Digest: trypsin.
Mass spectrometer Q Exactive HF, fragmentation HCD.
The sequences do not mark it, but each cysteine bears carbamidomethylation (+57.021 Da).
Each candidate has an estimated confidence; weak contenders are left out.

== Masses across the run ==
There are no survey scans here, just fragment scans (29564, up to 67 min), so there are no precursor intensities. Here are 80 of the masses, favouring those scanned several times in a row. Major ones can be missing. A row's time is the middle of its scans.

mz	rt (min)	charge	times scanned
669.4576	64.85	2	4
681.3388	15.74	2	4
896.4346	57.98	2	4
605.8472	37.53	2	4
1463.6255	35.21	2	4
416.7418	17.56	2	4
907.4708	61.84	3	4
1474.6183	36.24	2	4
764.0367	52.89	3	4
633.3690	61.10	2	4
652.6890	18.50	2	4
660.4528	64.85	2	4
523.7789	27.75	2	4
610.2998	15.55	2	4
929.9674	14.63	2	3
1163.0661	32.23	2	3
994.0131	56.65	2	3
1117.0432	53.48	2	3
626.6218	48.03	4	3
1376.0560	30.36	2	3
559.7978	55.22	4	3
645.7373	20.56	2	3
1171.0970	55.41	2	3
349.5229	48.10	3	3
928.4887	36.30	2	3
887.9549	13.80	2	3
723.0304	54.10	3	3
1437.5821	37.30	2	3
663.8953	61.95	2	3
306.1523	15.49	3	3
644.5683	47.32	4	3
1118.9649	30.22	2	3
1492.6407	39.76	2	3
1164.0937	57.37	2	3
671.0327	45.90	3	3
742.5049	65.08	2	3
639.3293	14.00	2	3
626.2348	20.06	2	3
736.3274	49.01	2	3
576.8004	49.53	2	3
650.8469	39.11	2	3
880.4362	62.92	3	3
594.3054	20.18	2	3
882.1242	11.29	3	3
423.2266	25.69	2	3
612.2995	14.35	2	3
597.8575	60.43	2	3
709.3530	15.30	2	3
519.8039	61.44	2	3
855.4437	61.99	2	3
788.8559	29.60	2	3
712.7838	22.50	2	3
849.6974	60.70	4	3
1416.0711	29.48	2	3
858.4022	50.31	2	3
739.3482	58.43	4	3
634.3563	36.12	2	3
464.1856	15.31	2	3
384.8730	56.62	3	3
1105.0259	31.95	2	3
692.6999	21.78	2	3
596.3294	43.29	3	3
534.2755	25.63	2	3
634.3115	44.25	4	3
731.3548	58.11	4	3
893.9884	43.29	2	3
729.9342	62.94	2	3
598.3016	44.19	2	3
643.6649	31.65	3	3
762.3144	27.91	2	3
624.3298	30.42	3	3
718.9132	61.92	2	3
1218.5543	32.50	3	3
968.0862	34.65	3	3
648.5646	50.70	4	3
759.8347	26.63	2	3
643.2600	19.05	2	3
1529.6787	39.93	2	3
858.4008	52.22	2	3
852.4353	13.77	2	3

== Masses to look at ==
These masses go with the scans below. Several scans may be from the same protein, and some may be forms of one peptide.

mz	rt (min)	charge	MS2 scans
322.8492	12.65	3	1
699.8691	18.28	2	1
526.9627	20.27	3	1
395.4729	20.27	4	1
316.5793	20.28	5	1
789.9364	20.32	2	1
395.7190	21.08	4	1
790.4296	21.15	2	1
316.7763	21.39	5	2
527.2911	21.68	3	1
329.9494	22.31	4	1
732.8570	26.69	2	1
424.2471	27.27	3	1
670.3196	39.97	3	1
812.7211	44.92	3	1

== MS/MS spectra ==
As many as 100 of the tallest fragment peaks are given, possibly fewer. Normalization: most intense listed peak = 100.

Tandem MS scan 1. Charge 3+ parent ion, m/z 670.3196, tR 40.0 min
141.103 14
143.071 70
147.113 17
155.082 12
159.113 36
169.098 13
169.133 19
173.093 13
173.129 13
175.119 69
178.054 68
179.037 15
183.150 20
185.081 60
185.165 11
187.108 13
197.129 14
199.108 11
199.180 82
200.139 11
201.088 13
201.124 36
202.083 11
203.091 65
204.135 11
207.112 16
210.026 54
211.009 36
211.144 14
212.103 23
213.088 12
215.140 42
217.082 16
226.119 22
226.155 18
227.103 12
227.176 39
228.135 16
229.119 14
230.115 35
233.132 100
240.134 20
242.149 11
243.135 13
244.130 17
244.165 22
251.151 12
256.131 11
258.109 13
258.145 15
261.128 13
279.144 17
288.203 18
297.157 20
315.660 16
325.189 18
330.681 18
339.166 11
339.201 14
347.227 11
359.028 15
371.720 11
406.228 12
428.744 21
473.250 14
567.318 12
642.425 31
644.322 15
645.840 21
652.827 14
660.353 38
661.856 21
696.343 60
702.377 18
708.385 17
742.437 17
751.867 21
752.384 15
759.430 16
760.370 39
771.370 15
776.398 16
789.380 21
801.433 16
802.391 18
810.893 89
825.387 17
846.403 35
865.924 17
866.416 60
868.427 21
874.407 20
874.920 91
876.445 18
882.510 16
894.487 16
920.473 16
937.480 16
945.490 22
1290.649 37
Candidate: M[Oxidation]IQTQSMLDVADNSGARR (0.99)
Peaks accounted for:
  233.13 a2
  874.92 y16(2+)
  810.89 y15(2+)
  175.12 y1
  696.34 y13(2+)
  866.42 y16-17(2+)
  760.37 y14(2+)
  660.35 y6
  846.40 y8
  945.49 y9
  751.87 y14-17(2+)
  325.19 b3-64
  330.68 y6(2+)
  802.39 y15-17(2+)
  865.92 y16-18(2+)
  644.32 y12-17(2+)
  473.25 y9(2+)
  652.83 y12(2+)
  197.13 b2-64
  261.13 b2

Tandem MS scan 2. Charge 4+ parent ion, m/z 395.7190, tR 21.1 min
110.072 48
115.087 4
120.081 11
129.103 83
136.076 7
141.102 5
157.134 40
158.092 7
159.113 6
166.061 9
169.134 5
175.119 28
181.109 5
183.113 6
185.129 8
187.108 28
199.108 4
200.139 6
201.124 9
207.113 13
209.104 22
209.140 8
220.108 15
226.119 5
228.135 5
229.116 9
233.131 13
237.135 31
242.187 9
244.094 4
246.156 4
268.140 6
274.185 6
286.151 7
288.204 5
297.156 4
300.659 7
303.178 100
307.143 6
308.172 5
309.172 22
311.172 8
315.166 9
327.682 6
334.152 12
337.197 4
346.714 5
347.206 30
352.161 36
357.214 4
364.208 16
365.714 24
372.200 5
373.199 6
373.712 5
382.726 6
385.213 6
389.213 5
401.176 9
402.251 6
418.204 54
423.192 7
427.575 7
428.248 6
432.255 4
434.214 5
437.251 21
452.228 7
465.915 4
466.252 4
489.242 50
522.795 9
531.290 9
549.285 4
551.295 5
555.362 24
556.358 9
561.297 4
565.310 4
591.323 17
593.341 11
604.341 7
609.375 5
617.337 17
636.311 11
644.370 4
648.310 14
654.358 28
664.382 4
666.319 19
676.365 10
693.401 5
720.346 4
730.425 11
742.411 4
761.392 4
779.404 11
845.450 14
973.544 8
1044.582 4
Candidate: ALDVHAKDLKAN[Deamidated]GAR (0.99)
Peaks accounted for:
  303.18 y3
  418.20 y4
  489.24 y5
  110.07 immonium H
  157.13 a2
  352.16 internal DVH
  175.12 y1
  365.71 y7(2+)
  309.17 y6(2+)
  617.34 y6
  591.32 y11(2+)
  845.45 y8
  730.43 y7
  315.17 internal AKD
  401.18 y4-17
  522.80 y10(2+)
  973.54 y9
  185.13 b2
  158.09 y1-17
  452.23 internal HAKD
  286.15 y3-17
  427.58 y12(3+)
  300.66 y6-17(2+)
  428.25 internal AKDL
  308.17 internal VHA
  357.21 internal KDL
  466.25 y13(3+) iso1
  337.20 internal HAK
  244.09 internal AN[Deamidated]G
  465.92 y13(3+)
  1044.58 y10
  246.16 y2

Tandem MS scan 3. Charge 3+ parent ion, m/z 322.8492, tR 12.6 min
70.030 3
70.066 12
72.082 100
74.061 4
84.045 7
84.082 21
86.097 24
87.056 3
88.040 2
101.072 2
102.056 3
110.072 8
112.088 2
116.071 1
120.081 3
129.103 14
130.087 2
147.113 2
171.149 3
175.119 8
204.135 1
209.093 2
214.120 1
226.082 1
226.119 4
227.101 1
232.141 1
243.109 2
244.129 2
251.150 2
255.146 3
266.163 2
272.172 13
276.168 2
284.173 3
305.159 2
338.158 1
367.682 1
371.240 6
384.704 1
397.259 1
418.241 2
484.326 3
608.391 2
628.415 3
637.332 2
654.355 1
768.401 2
Candidate: VVNQELHK (0.98)
Peaks accounted for:
  72.08 immonium V
  86.10 immonium L/I
  84.08 immonium K-17
  129.10 y1-18
  110.07 immonium H
  84.05 immonium E-18
  74.06 y1(2+)
  171.15 a2
  284.17 y2
  102.06 immonium E
  87.06 immonium N
  251.15 internal LH
  130.09 y1-17
  266.16 y2-18
  147.11 y1
  768.40 y6
  637.33 y5-17
  243.11 internal NQ
  101.07 immonium Q
  654.36 y5
  214.12 internal VN
  384.70 y6(2+)
  397.26 y3

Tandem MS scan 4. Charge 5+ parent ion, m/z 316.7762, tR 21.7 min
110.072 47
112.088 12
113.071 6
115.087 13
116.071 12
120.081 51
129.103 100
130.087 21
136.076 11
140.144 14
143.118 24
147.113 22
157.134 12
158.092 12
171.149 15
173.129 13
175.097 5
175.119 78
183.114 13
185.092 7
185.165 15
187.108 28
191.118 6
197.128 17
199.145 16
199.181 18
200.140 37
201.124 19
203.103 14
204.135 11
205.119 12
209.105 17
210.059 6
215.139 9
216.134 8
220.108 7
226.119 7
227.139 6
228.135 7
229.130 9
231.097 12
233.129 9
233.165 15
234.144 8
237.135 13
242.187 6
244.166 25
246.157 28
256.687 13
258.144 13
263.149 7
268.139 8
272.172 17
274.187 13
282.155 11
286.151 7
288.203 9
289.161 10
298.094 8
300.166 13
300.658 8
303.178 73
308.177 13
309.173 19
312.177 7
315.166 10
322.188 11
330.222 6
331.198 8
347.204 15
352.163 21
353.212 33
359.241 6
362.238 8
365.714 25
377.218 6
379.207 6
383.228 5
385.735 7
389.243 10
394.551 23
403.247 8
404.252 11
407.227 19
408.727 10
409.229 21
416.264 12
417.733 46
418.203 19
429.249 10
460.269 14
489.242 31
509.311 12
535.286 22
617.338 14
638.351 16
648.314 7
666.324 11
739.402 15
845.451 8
Same neutral mass as scan 2, in a different charge state. Recurring here: that scan's y2, y3, y4, y5, y6, y6(2+), y7(2+) and y8.
Candidate: ALDVHAKDLKAN[Deamidated]GAR (0.99)
Peaks accounted for:
  175.12 y1
  303.18 y3
  110.07 immonium H
  489.24 y5
  246.16 y2
  365.71 y7(2+)
  394.55 y11(3+)
  352.16 internal DVH
  309.17 y6(2+)
  418.20 y4
  617.34 y6
  157.13 a2
  158.09 y1-17
  112.09 immonium R-17
  315.17 internal AKD
  229.13 y2-17
  845.45 y8
  300.66 y6-17(2+)
  286.15 y3-17

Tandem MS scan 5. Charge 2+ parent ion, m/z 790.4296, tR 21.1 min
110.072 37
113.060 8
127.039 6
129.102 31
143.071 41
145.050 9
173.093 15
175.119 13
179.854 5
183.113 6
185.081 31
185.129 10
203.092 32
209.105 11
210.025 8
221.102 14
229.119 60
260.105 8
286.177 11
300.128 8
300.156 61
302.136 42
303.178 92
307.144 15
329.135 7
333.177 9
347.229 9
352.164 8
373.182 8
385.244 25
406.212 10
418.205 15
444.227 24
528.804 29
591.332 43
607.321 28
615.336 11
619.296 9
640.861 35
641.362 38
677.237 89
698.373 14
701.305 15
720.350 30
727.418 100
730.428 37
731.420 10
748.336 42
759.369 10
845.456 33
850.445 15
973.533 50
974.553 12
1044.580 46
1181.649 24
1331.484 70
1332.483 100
The same neutral mass as scan 4, at another charge. Recurring here: that scan's y1, y3, y4 and y8.
Candidate: ALDVHAKDLKAN[Deamidated]GAR (0.99)
Peaks accounted for:
  303.18 y3
  300.16 b3
  973.53 y9
  1044.58 y10
  591.33 y11(2+)
  641.36 y12(2+) iso1
  730.43 y7
  110.07 immonium H
  640.86 y12(2+)
  845.46 y8
  607.32 b6
  1181.65 y11
  418.21 y4
  850.45 b8
  698.37 y13(2+)
  175.12 y1
  185.13 b2
  352.16 internal DVH

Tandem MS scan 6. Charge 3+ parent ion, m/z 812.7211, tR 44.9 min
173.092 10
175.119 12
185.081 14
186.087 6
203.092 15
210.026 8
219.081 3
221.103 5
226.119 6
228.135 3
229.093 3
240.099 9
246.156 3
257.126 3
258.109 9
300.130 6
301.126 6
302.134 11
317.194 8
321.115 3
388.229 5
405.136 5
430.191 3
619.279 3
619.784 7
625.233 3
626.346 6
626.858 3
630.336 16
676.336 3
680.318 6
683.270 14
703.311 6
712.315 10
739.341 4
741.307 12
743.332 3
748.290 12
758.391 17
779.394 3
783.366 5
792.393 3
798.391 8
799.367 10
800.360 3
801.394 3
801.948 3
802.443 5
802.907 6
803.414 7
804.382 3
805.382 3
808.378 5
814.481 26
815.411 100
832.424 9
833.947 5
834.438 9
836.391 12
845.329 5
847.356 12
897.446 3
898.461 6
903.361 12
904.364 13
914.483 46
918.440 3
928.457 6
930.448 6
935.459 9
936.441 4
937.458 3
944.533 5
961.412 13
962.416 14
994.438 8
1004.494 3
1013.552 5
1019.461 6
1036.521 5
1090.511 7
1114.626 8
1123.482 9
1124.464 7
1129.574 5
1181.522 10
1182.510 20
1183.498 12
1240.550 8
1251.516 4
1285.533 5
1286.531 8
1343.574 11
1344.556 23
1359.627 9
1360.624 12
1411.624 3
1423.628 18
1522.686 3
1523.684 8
Candidate: TAEQFVREEM[Oxidation]ADVVGQQNAAAR (0.99)
Peaks accounted for:
  815.41 y8
  914.48 y9
  1423.63 b12
  758.39 y7
  630.34 y6
  1360.62 b12-64 iso1
  175.12 y1
  302.13 b3
  712.32 b12(2+)
  173.09 b2
  1359.63 b12-64
  832.42 b7
  317.19 y3
  798.39 y8-17
  1090.51 b9
  930.45 y17(2+)
  898.46 y17-64(2+)
  703.31 b12-18(2+)
  1013.55 y10
  388.23 y4
  1522.69 b13
  430.19 b4
  897.45 y9-17
  676.34 b6
  619.28 b10(2+)
  246.16 y2
  257.13 internal NAA

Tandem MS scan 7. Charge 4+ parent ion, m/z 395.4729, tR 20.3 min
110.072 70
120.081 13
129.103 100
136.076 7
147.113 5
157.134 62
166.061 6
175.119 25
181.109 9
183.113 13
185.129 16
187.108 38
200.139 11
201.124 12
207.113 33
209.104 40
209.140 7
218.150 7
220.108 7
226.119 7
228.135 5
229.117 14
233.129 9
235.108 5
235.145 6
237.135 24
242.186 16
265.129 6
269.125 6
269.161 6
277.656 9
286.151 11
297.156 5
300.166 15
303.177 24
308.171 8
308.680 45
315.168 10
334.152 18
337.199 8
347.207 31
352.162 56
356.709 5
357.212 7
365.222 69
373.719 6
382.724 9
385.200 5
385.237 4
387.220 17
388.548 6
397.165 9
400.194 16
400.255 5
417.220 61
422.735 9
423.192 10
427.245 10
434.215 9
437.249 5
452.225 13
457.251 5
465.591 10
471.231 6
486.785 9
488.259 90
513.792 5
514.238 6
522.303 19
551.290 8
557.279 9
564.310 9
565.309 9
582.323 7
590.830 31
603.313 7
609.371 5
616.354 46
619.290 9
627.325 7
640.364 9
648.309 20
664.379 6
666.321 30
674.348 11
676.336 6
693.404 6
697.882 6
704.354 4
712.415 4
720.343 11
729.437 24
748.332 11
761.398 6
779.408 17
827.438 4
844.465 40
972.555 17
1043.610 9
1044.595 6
Relative to scan 4, this peptide measures about 0.98 Da lighter. Shared peaks include that scan's y1 and y3. Moved by the same mass, divided by the ion's charge: that scan's y4 to 417.22, y5 to 488.26, y6 to 616.35, y6(2+) to 308.68, y7(2+) to 365.22.
Candidate: ALDVHAKDLKANGAR (0.99)
Peaks accounted for:
  488.26 y5
  110.07 immonium H
  365.22 y7(2+)
  157.13 a2
  417.22 y4
  352.16 internal DVH
  616.35 y6
  308.68 y6(2+)
  844.47 y8
  209.10 internal HA
  590.83 y11(2+)
  175.12 y1
  303.18 y3
  729.44 y7
  237.14 internal VH
  522.30 y10(2+)
  972.56 y9
  400.19 y4-17
  242.19 internal LK
  185.13 b2
  300.17 y6-17(2+)
  229.12 internal LD
  452.23 internal HAKD
  201.12 internal LD-28
  200.14 internal AK
  286.15 y3-17
  465.59 y13(3+)
  315.17 internal AKD
  427.25 y12(3+)
  640.36 y12(2+)
  422.74 y8(2+)
  181.11 internal HA-28
  486.79 y9(2+)
  308.17 internal VHA
  337.20 internal HAK
  209.14 internal VH-28
  357.21 internal KDL
  582.32 y11-17(2+)
  697.88 y13(2+)
  471.23 y5-17
  513.79 y10-17(2+)
  356.71 y7-17(2+)
  827.44 y8-17
  712.42 y7-17

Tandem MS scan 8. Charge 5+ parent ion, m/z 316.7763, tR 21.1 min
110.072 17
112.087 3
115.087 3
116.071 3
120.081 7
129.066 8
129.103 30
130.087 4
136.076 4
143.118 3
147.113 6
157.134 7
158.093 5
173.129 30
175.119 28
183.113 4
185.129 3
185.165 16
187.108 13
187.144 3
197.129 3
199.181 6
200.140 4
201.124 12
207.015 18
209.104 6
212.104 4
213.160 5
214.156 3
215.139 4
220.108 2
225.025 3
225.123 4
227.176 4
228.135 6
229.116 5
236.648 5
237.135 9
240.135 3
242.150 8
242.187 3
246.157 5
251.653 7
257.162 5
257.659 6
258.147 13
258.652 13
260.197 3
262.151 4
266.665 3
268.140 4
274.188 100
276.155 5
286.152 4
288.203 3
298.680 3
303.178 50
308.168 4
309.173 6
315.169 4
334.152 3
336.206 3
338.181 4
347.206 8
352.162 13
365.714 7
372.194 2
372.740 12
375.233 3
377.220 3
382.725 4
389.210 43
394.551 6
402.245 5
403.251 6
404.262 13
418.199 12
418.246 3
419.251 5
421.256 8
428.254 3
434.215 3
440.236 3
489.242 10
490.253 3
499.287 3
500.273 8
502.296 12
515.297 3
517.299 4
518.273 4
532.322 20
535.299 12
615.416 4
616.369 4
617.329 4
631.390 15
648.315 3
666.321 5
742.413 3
Same neutral mass as scan 5, in a different charge state and at about the same time. Shared peaks include that scan's b2, y1 and y3.
Candidate: ALDVHAKDLKAN[Deamidated]GAR (0.99)
Peaks accounted for:
  303.18 y3
  175.12 y1
  110.07 immonium H
  489.24 y5
  157.13 a2
  365.71 y7(2+)
  309.17 y6(2+)
  394.55 y11(3+)
  158.09 y1-17
  246.16 y2
  518.27 b5-18
  286.15 y3-17
  185.13 b2
  112.09 immonium R-17

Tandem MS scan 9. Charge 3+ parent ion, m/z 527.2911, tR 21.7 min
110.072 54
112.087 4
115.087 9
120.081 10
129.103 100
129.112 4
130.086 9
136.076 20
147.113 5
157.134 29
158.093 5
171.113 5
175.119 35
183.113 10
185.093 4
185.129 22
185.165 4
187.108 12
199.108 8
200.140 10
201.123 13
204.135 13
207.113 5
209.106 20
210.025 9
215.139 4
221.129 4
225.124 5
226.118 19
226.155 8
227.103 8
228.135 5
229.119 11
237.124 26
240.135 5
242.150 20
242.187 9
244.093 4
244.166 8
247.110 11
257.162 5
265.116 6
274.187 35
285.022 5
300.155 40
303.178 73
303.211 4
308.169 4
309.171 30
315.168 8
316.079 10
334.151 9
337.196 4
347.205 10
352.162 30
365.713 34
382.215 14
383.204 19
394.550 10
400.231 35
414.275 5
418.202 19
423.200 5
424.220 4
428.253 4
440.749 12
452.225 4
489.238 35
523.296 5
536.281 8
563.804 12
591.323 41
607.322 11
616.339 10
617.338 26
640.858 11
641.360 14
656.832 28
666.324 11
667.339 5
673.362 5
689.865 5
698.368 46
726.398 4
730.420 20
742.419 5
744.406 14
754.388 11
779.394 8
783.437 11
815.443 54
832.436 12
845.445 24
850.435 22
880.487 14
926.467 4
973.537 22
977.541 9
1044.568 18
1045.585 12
Same neutral mass as scan 2, in a different charge state. Recurring here: that scan's y6, y6(2+), y7, y7(2+), y8, y9, y10 and y11(2+).
Candidate: ALDVHAKDLKAN[Deamidated]GAR (0.99)
Peaks accounted for:
  303.18 y3
  110.07 immonium H
  698.37 y13(2+)
  591.32 y11(2+)
  300.16 b3
  489.24 y5
  175.12 y1
  365.71 y7(2+)
  309.17 y6(2+)
  352.16 internal DVH
  157.13 a2
  617.34 y6
  845.45 y8
  973.54 y9
  185.13 b2
  850.44 b8
  730.42 y7
  418.20 y4
  1044.57 y10
  641.36 y12(2+) iso1
  201.12 internal LD-28
  832.44 b8-18
  640.86 y12(2+)
  607.32 b6
  229.12 internal LD
  200.14 internal AK
  242.19 internal LK
  315.17 internal AKD
  536.28 b5
  158.09 y1-17
  689.87 y13-17(2+)
  423.20 internal DVHA
  112.09 immonium R-17
  308.17 internal VHA
  337.20 internal HAK
  129.11 immonium R
  452.23 internal HAKD
  244.09 internal AN[Deamidated]G

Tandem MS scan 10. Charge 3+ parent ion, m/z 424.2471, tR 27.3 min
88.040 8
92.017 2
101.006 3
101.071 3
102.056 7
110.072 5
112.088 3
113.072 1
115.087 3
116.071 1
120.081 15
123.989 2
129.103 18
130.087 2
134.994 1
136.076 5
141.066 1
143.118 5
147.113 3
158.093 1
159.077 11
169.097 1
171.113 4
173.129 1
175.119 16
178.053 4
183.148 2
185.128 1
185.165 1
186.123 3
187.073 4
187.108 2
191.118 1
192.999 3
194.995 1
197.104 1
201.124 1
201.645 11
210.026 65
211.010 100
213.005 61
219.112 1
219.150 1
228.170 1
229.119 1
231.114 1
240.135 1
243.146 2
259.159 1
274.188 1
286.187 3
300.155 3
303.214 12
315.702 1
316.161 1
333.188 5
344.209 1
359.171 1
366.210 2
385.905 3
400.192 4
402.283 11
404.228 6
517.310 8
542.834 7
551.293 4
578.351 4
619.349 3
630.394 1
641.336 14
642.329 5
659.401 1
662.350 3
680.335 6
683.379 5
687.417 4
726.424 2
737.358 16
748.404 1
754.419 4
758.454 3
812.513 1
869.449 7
Candidate: DAGRIAGLDVKR (0.99)
Peaks accounted for:
  175.12 y1
  641.34 b7
  303.21 y2
  402.28 y3
  159.08 a2
  201.65 y3(2+)
  88.04 a1
  517.31 y4
  542.83 y10(2+)
  869.45 b9
  687.42 y6
  187.07 b2
  400.19 b4
  578.35 y11(2+)
  754.42 b8
  758.45 y7
  112.09 immonium R-17
  385.91 y11(3+)
  286.19 y2-17
  726.42 a8
  259.16 y4(2+)
  630.39 y5
  315.70 y5(2+)
  158.09 y1-17
  344.21 y6(2+)

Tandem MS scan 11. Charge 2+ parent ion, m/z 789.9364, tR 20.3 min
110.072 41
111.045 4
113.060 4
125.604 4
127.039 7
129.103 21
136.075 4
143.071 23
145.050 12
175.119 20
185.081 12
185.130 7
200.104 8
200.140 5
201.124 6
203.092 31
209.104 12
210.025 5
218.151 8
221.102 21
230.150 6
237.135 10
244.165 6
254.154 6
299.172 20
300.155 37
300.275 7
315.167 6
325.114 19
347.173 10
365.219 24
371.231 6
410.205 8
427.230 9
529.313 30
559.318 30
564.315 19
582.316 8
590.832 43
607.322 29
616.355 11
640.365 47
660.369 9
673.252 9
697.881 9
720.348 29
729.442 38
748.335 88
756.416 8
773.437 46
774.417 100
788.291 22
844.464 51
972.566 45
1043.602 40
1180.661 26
The same neutral mass as scan 7, in a different charge state and at about the same time. Shared peaks include that scan's y6, y7, y7(2+), y8, y9, y11(2+), y12(2+) and y13(2+).
Candidate: ALDVHAKDLKANGAR (0.99)
Peaks accounted for:
  844.46 y8
  640.37 y12(2+)
  972.57 y9
  590.83 y11(2+)
  110.07 immonium H
  1043.60 y10
  729.44 y7
  300.16 b3
  607.32 b6
  1180.66 y11
  365.22 y7(2+)
  175.12 y1
  209.10 internal HA
  616.36 y6
  237.14 internal VH
  697.88 y13(2+)
  582.32 y11-17(2+)
  185.13 b2
  315.17 internal AKD
  200.14 internal AK

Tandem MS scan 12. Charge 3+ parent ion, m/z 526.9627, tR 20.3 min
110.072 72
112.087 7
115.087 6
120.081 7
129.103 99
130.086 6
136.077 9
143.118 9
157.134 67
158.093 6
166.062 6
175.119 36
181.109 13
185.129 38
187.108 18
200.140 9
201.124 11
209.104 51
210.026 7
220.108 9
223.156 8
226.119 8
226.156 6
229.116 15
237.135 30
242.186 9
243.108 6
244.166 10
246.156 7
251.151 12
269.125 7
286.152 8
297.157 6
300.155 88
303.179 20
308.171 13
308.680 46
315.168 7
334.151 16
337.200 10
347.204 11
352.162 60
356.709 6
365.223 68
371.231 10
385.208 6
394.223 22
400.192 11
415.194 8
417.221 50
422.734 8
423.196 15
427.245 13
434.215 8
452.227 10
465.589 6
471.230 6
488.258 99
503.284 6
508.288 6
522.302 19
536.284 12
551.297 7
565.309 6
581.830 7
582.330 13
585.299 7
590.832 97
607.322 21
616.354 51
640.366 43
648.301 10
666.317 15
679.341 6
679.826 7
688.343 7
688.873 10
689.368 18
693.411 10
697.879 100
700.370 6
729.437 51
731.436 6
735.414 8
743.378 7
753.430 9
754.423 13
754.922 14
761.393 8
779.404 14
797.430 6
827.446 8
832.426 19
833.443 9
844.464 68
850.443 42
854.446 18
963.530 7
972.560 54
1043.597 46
The same neutral mass as scan 7, in a different charge state and at about the same time. Recurring here: scan 7's y8(2+), y9, y10(2+), y11(2+), y12(2+), y12(3+), y13(2+) and y13(3+).
Candidate: ALDVHAKDLKANGAR (0.99)
Peaks accounted for:
  697.88 y13(2+)
  488.26 y5
  590.83 y11(2+)
  300.16 b3
  110.07 immonium H
  844.46 y8
  365.22 y7(2+)
  157.13 a2
  352.16 internal DVH
  972.56 y9
  729.44 y7
  616.35 y6
  209.10 internal HA
  417.22 y4
  308.68 y6(2+)
  1043.60 y10
  640.37 y12(2+)
  850.44 b8
  185.13 b2
  175.12 y1
  237.14 internal VH
  607.32 b6
  303.18 y3
  522.30 y10(2+)
  832.43 b8-18
  689.37 y13-17(2+)
  423.20 internal DVHA
  229.12 internal LD
  754.92 y14(2+) iso1
  427.25 y12(3+)
  308.17 internal VHA
  181.11 internal HA-28
  754.42 y14(2+)
  536.28 b5
  201.12 internal LD-28
  400.19 y4-17
  452.23 internal HAKD
  337.20 internal HAK
  688.87 y13-18(2+)
  200.14 internal AK
  242.19 internal LK
  286.15 y3-17
  827.45 y8-17
  735.41 b7
  422.73 y8(2+)
  246.16 y2
  963.53 b9
  112.09 immonium R-17
  315.17 internal AKD
  581.83 b11(2+)
  508.29 a5
  158.09 y1-17
  356.71 y7-17(2+)
  471.23 y5-17
  243.11 internal ANG
  465.59 y13(3+)
  503.28 y14(3+)

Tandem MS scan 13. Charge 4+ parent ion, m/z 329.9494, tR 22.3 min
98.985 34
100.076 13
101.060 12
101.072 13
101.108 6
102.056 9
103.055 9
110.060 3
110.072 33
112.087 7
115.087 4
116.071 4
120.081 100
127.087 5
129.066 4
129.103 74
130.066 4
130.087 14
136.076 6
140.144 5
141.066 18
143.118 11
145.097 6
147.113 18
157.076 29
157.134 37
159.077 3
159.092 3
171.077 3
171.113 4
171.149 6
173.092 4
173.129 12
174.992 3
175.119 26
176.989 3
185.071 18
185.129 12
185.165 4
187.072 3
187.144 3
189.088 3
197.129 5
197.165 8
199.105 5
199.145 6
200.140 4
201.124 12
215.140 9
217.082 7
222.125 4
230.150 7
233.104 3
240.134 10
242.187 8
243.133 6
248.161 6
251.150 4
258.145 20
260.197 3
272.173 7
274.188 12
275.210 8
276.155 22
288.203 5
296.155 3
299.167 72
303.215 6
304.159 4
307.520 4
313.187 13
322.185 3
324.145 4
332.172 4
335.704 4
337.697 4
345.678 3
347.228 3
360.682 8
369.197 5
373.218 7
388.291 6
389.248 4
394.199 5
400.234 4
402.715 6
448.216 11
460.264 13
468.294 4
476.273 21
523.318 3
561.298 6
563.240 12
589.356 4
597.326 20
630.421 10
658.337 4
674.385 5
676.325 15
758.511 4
Candidate: VATDATKLEIKK (0.90)
Peaks accounted for:
  129.10 y1-18
  147.11 y1
  130.09 y1-17
  143.12 a2
  630.42 y5
  102.06 immonium E
  275.21 y2
  388.29 y3
  101.11 immonium K
  758.51 y6
  171.11 b2
  523.32 y9(2+)

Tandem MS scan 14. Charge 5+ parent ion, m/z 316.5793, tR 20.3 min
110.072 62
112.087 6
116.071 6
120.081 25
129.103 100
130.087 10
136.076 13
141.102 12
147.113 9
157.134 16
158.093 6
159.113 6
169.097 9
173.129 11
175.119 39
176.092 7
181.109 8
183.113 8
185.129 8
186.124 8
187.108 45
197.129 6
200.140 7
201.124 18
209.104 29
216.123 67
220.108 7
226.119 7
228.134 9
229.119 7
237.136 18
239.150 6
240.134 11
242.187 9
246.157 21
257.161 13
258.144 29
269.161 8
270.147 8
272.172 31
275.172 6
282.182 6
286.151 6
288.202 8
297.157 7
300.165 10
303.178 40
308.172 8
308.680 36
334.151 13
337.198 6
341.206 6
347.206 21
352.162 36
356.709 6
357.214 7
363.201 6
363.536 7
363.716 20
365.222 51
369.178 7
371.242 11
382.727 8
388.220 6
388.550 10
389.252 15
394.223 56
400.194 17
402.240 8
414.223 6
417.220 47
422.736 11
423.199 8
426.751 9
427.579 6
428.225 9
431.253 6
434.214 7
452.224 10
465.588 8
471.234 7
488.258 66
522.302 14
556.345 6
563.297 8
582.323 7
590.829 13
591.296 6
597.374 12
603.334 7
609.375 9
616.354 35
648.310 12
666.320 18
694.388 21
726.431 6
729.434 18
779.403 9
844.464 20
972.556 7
The same neutral mass as scan 11, at another charge and at about the same time. The peaks in common include that scan's b2, y1, y6, y7, y7(2+), y8, y9 and y11(2+).
Candidate: ALDVHAKDLKANGAR (0.99)
Peaks accounted for:
  488.26 y5
  110.07 immonium H
  394.22 y11(3+)
  365.22 y7(2+)
  417.22 y4
  303.18 y3
  175.12 y1
  308.68 y6(2+)
  352.16 internal DVH
  616.35 y6
  246.16 y2
  844.46 y8
  729.43 y7
  400.19 y4-17
  157.13 a2
  522.30 y10(2+)
  590.83 y11(2+)
  422.74 y8(2+)
  452.22 internal HAKD
  300.17 y6-17(2+)
  308.17 internal VHA
  185.13 b2
  423.20 internal DVHA
  465.59 y13(3+)
  357.21 internal KDL
  471.23 y5-17
  582.32 y11-17(2+)
  972.56 y9
  158.09 y1-17
  356.71 y7-17(2+)
  286.15 y3-17
  112.09 immonium R-17
  414.22 y8-17(2+)
  337.20 internal HAK

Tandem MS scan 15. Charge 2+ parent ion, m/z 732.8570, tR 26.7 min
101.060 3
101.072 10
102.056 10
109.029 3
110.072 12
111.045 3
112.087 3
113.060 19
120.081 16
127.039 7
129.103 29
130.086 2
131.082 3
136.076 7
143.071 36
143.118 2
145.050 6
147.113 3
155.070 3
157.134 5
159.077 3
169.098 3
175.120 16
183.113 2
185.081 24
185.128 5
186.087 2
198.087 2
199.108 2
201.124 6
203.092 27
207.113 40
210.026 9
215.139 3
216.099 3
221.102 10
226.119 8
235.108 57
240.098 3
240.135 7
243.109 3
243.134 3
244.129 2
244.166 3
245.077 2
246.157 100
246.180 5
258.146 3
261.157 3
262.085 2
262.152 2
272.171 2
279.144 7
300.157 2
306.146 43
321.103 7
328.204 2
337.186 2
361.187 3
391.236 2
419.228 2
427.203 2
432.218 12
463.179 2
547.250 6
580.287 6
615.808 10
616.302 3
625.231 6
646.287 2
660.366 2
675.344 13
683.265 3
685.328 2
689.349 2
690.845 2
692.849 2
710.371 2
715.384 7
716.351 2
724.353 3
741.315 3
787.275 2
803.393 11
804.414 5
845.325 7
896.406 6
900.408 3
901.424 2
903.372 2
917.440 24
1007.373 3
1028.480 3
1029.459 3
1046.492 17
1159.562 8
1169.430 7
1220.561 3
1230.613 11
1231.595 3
Candidate: SFALENQKDADAR (0.99)
Peaks accounted for:
  246.16 y2
  235.11 b2
  306.15 b3
  207.11 a2
  917.44 y8
  1046.49 y9
  120.08 immonium F
  175.12 y1
  675.34 y6
  432.22 y4
  1230.61 y11
  803.39 y7
  615.81 y11(2+)
  102.06 immonium E
  101.07 immonium Q
  1159.56 y10
  580.29 y10(2+)
  547.25 y5
  185.13 internal AL
  157.13 internal AL-28
  243.11 internal NQ
  900.41 y8-17
  112.09 immonium R-17
  1029.46 y9-17
  1028.48 y9-18
  243.13 internal LE
  724.35 parent-17(2+)
  361.19 y3
  215.14 internal LE-28
  244.13 internal KD
  901.42 b8-17
  391.24 a4
  419.23 b4
  689.35 y12(2+)

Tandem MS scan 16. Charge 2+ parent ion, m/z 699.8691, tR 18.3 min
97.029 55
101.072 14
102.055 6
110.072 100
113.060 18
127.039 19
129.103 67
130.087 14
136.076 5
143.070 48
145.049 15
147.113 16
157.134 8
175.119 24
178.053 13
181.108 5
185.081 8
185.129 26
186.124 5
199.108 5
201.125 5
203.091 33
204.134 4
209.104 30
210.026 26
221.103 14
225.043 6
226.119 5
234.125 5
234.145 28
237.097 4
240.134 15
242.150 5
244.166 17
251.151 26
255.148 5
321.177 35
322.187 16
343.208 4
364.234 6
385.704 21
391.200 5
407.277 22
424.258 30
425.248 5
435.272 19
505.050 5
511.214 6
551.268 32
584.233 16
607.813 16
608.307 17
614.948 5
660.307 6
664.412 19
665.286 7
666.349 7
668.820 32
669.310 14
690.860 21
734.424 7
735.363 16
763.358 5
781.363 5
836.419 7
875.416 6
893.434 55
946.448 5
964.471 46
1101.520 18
Candidate: AIIHAGTGNGSVSSK (0.99)
Peaks accounted for:
  110.07 immonium H
  129.10 y1-18
  893.43 y10
  964.47 y11
  321.18 y3
  551.27 y12(2+)
  234.15 y2
  185.13 b2
  407.28 a4
  690.86 parent-18(2+)
  435.27 b4
  1101.52 y12
  607.81 y13(2+)
  735.36 y8
  147.11 y1
  322.19 internal IHA
  130.09 y1-17
  157.13 a2
  836.42 y9
  364.23 internal IIH
  875.42 y10-18

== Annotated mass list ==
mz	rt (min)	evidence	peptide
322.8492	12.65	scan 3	VVNQELHK
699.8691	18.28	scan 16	AIIHAGTGNGSVSSK
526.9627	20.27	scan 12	ALDVHAKDLKANGAR
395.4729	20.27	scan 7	ALDVHAKDLKANGAR
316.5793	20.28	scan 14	ALDVHAKDLKANGAR
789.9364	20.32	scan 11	ALDVHAKDLKANGAR
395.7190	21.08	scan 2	ALDVHAKDLKAN[Deamidated]GAR
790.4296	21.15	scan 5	ALDVHAKDLKAN[Deamidated]GAR
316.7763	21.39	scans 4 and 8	ALDVHAKDLKAN[Deamidated]GAR
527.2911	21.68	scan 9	ALDVHAKDLKAN[Deamidated]GAR
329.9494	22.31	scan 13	VATDATKLEIKK
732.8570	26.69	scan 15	SFALENQKDADAR
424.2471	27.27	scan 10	DAGRIAGLDVKR
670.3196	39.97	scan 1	M[Oxidation]IQTQSMLDVADNSGARR
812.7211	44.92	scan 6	TAEQFVREEM[Oxidation]ADVVGQQNAAAR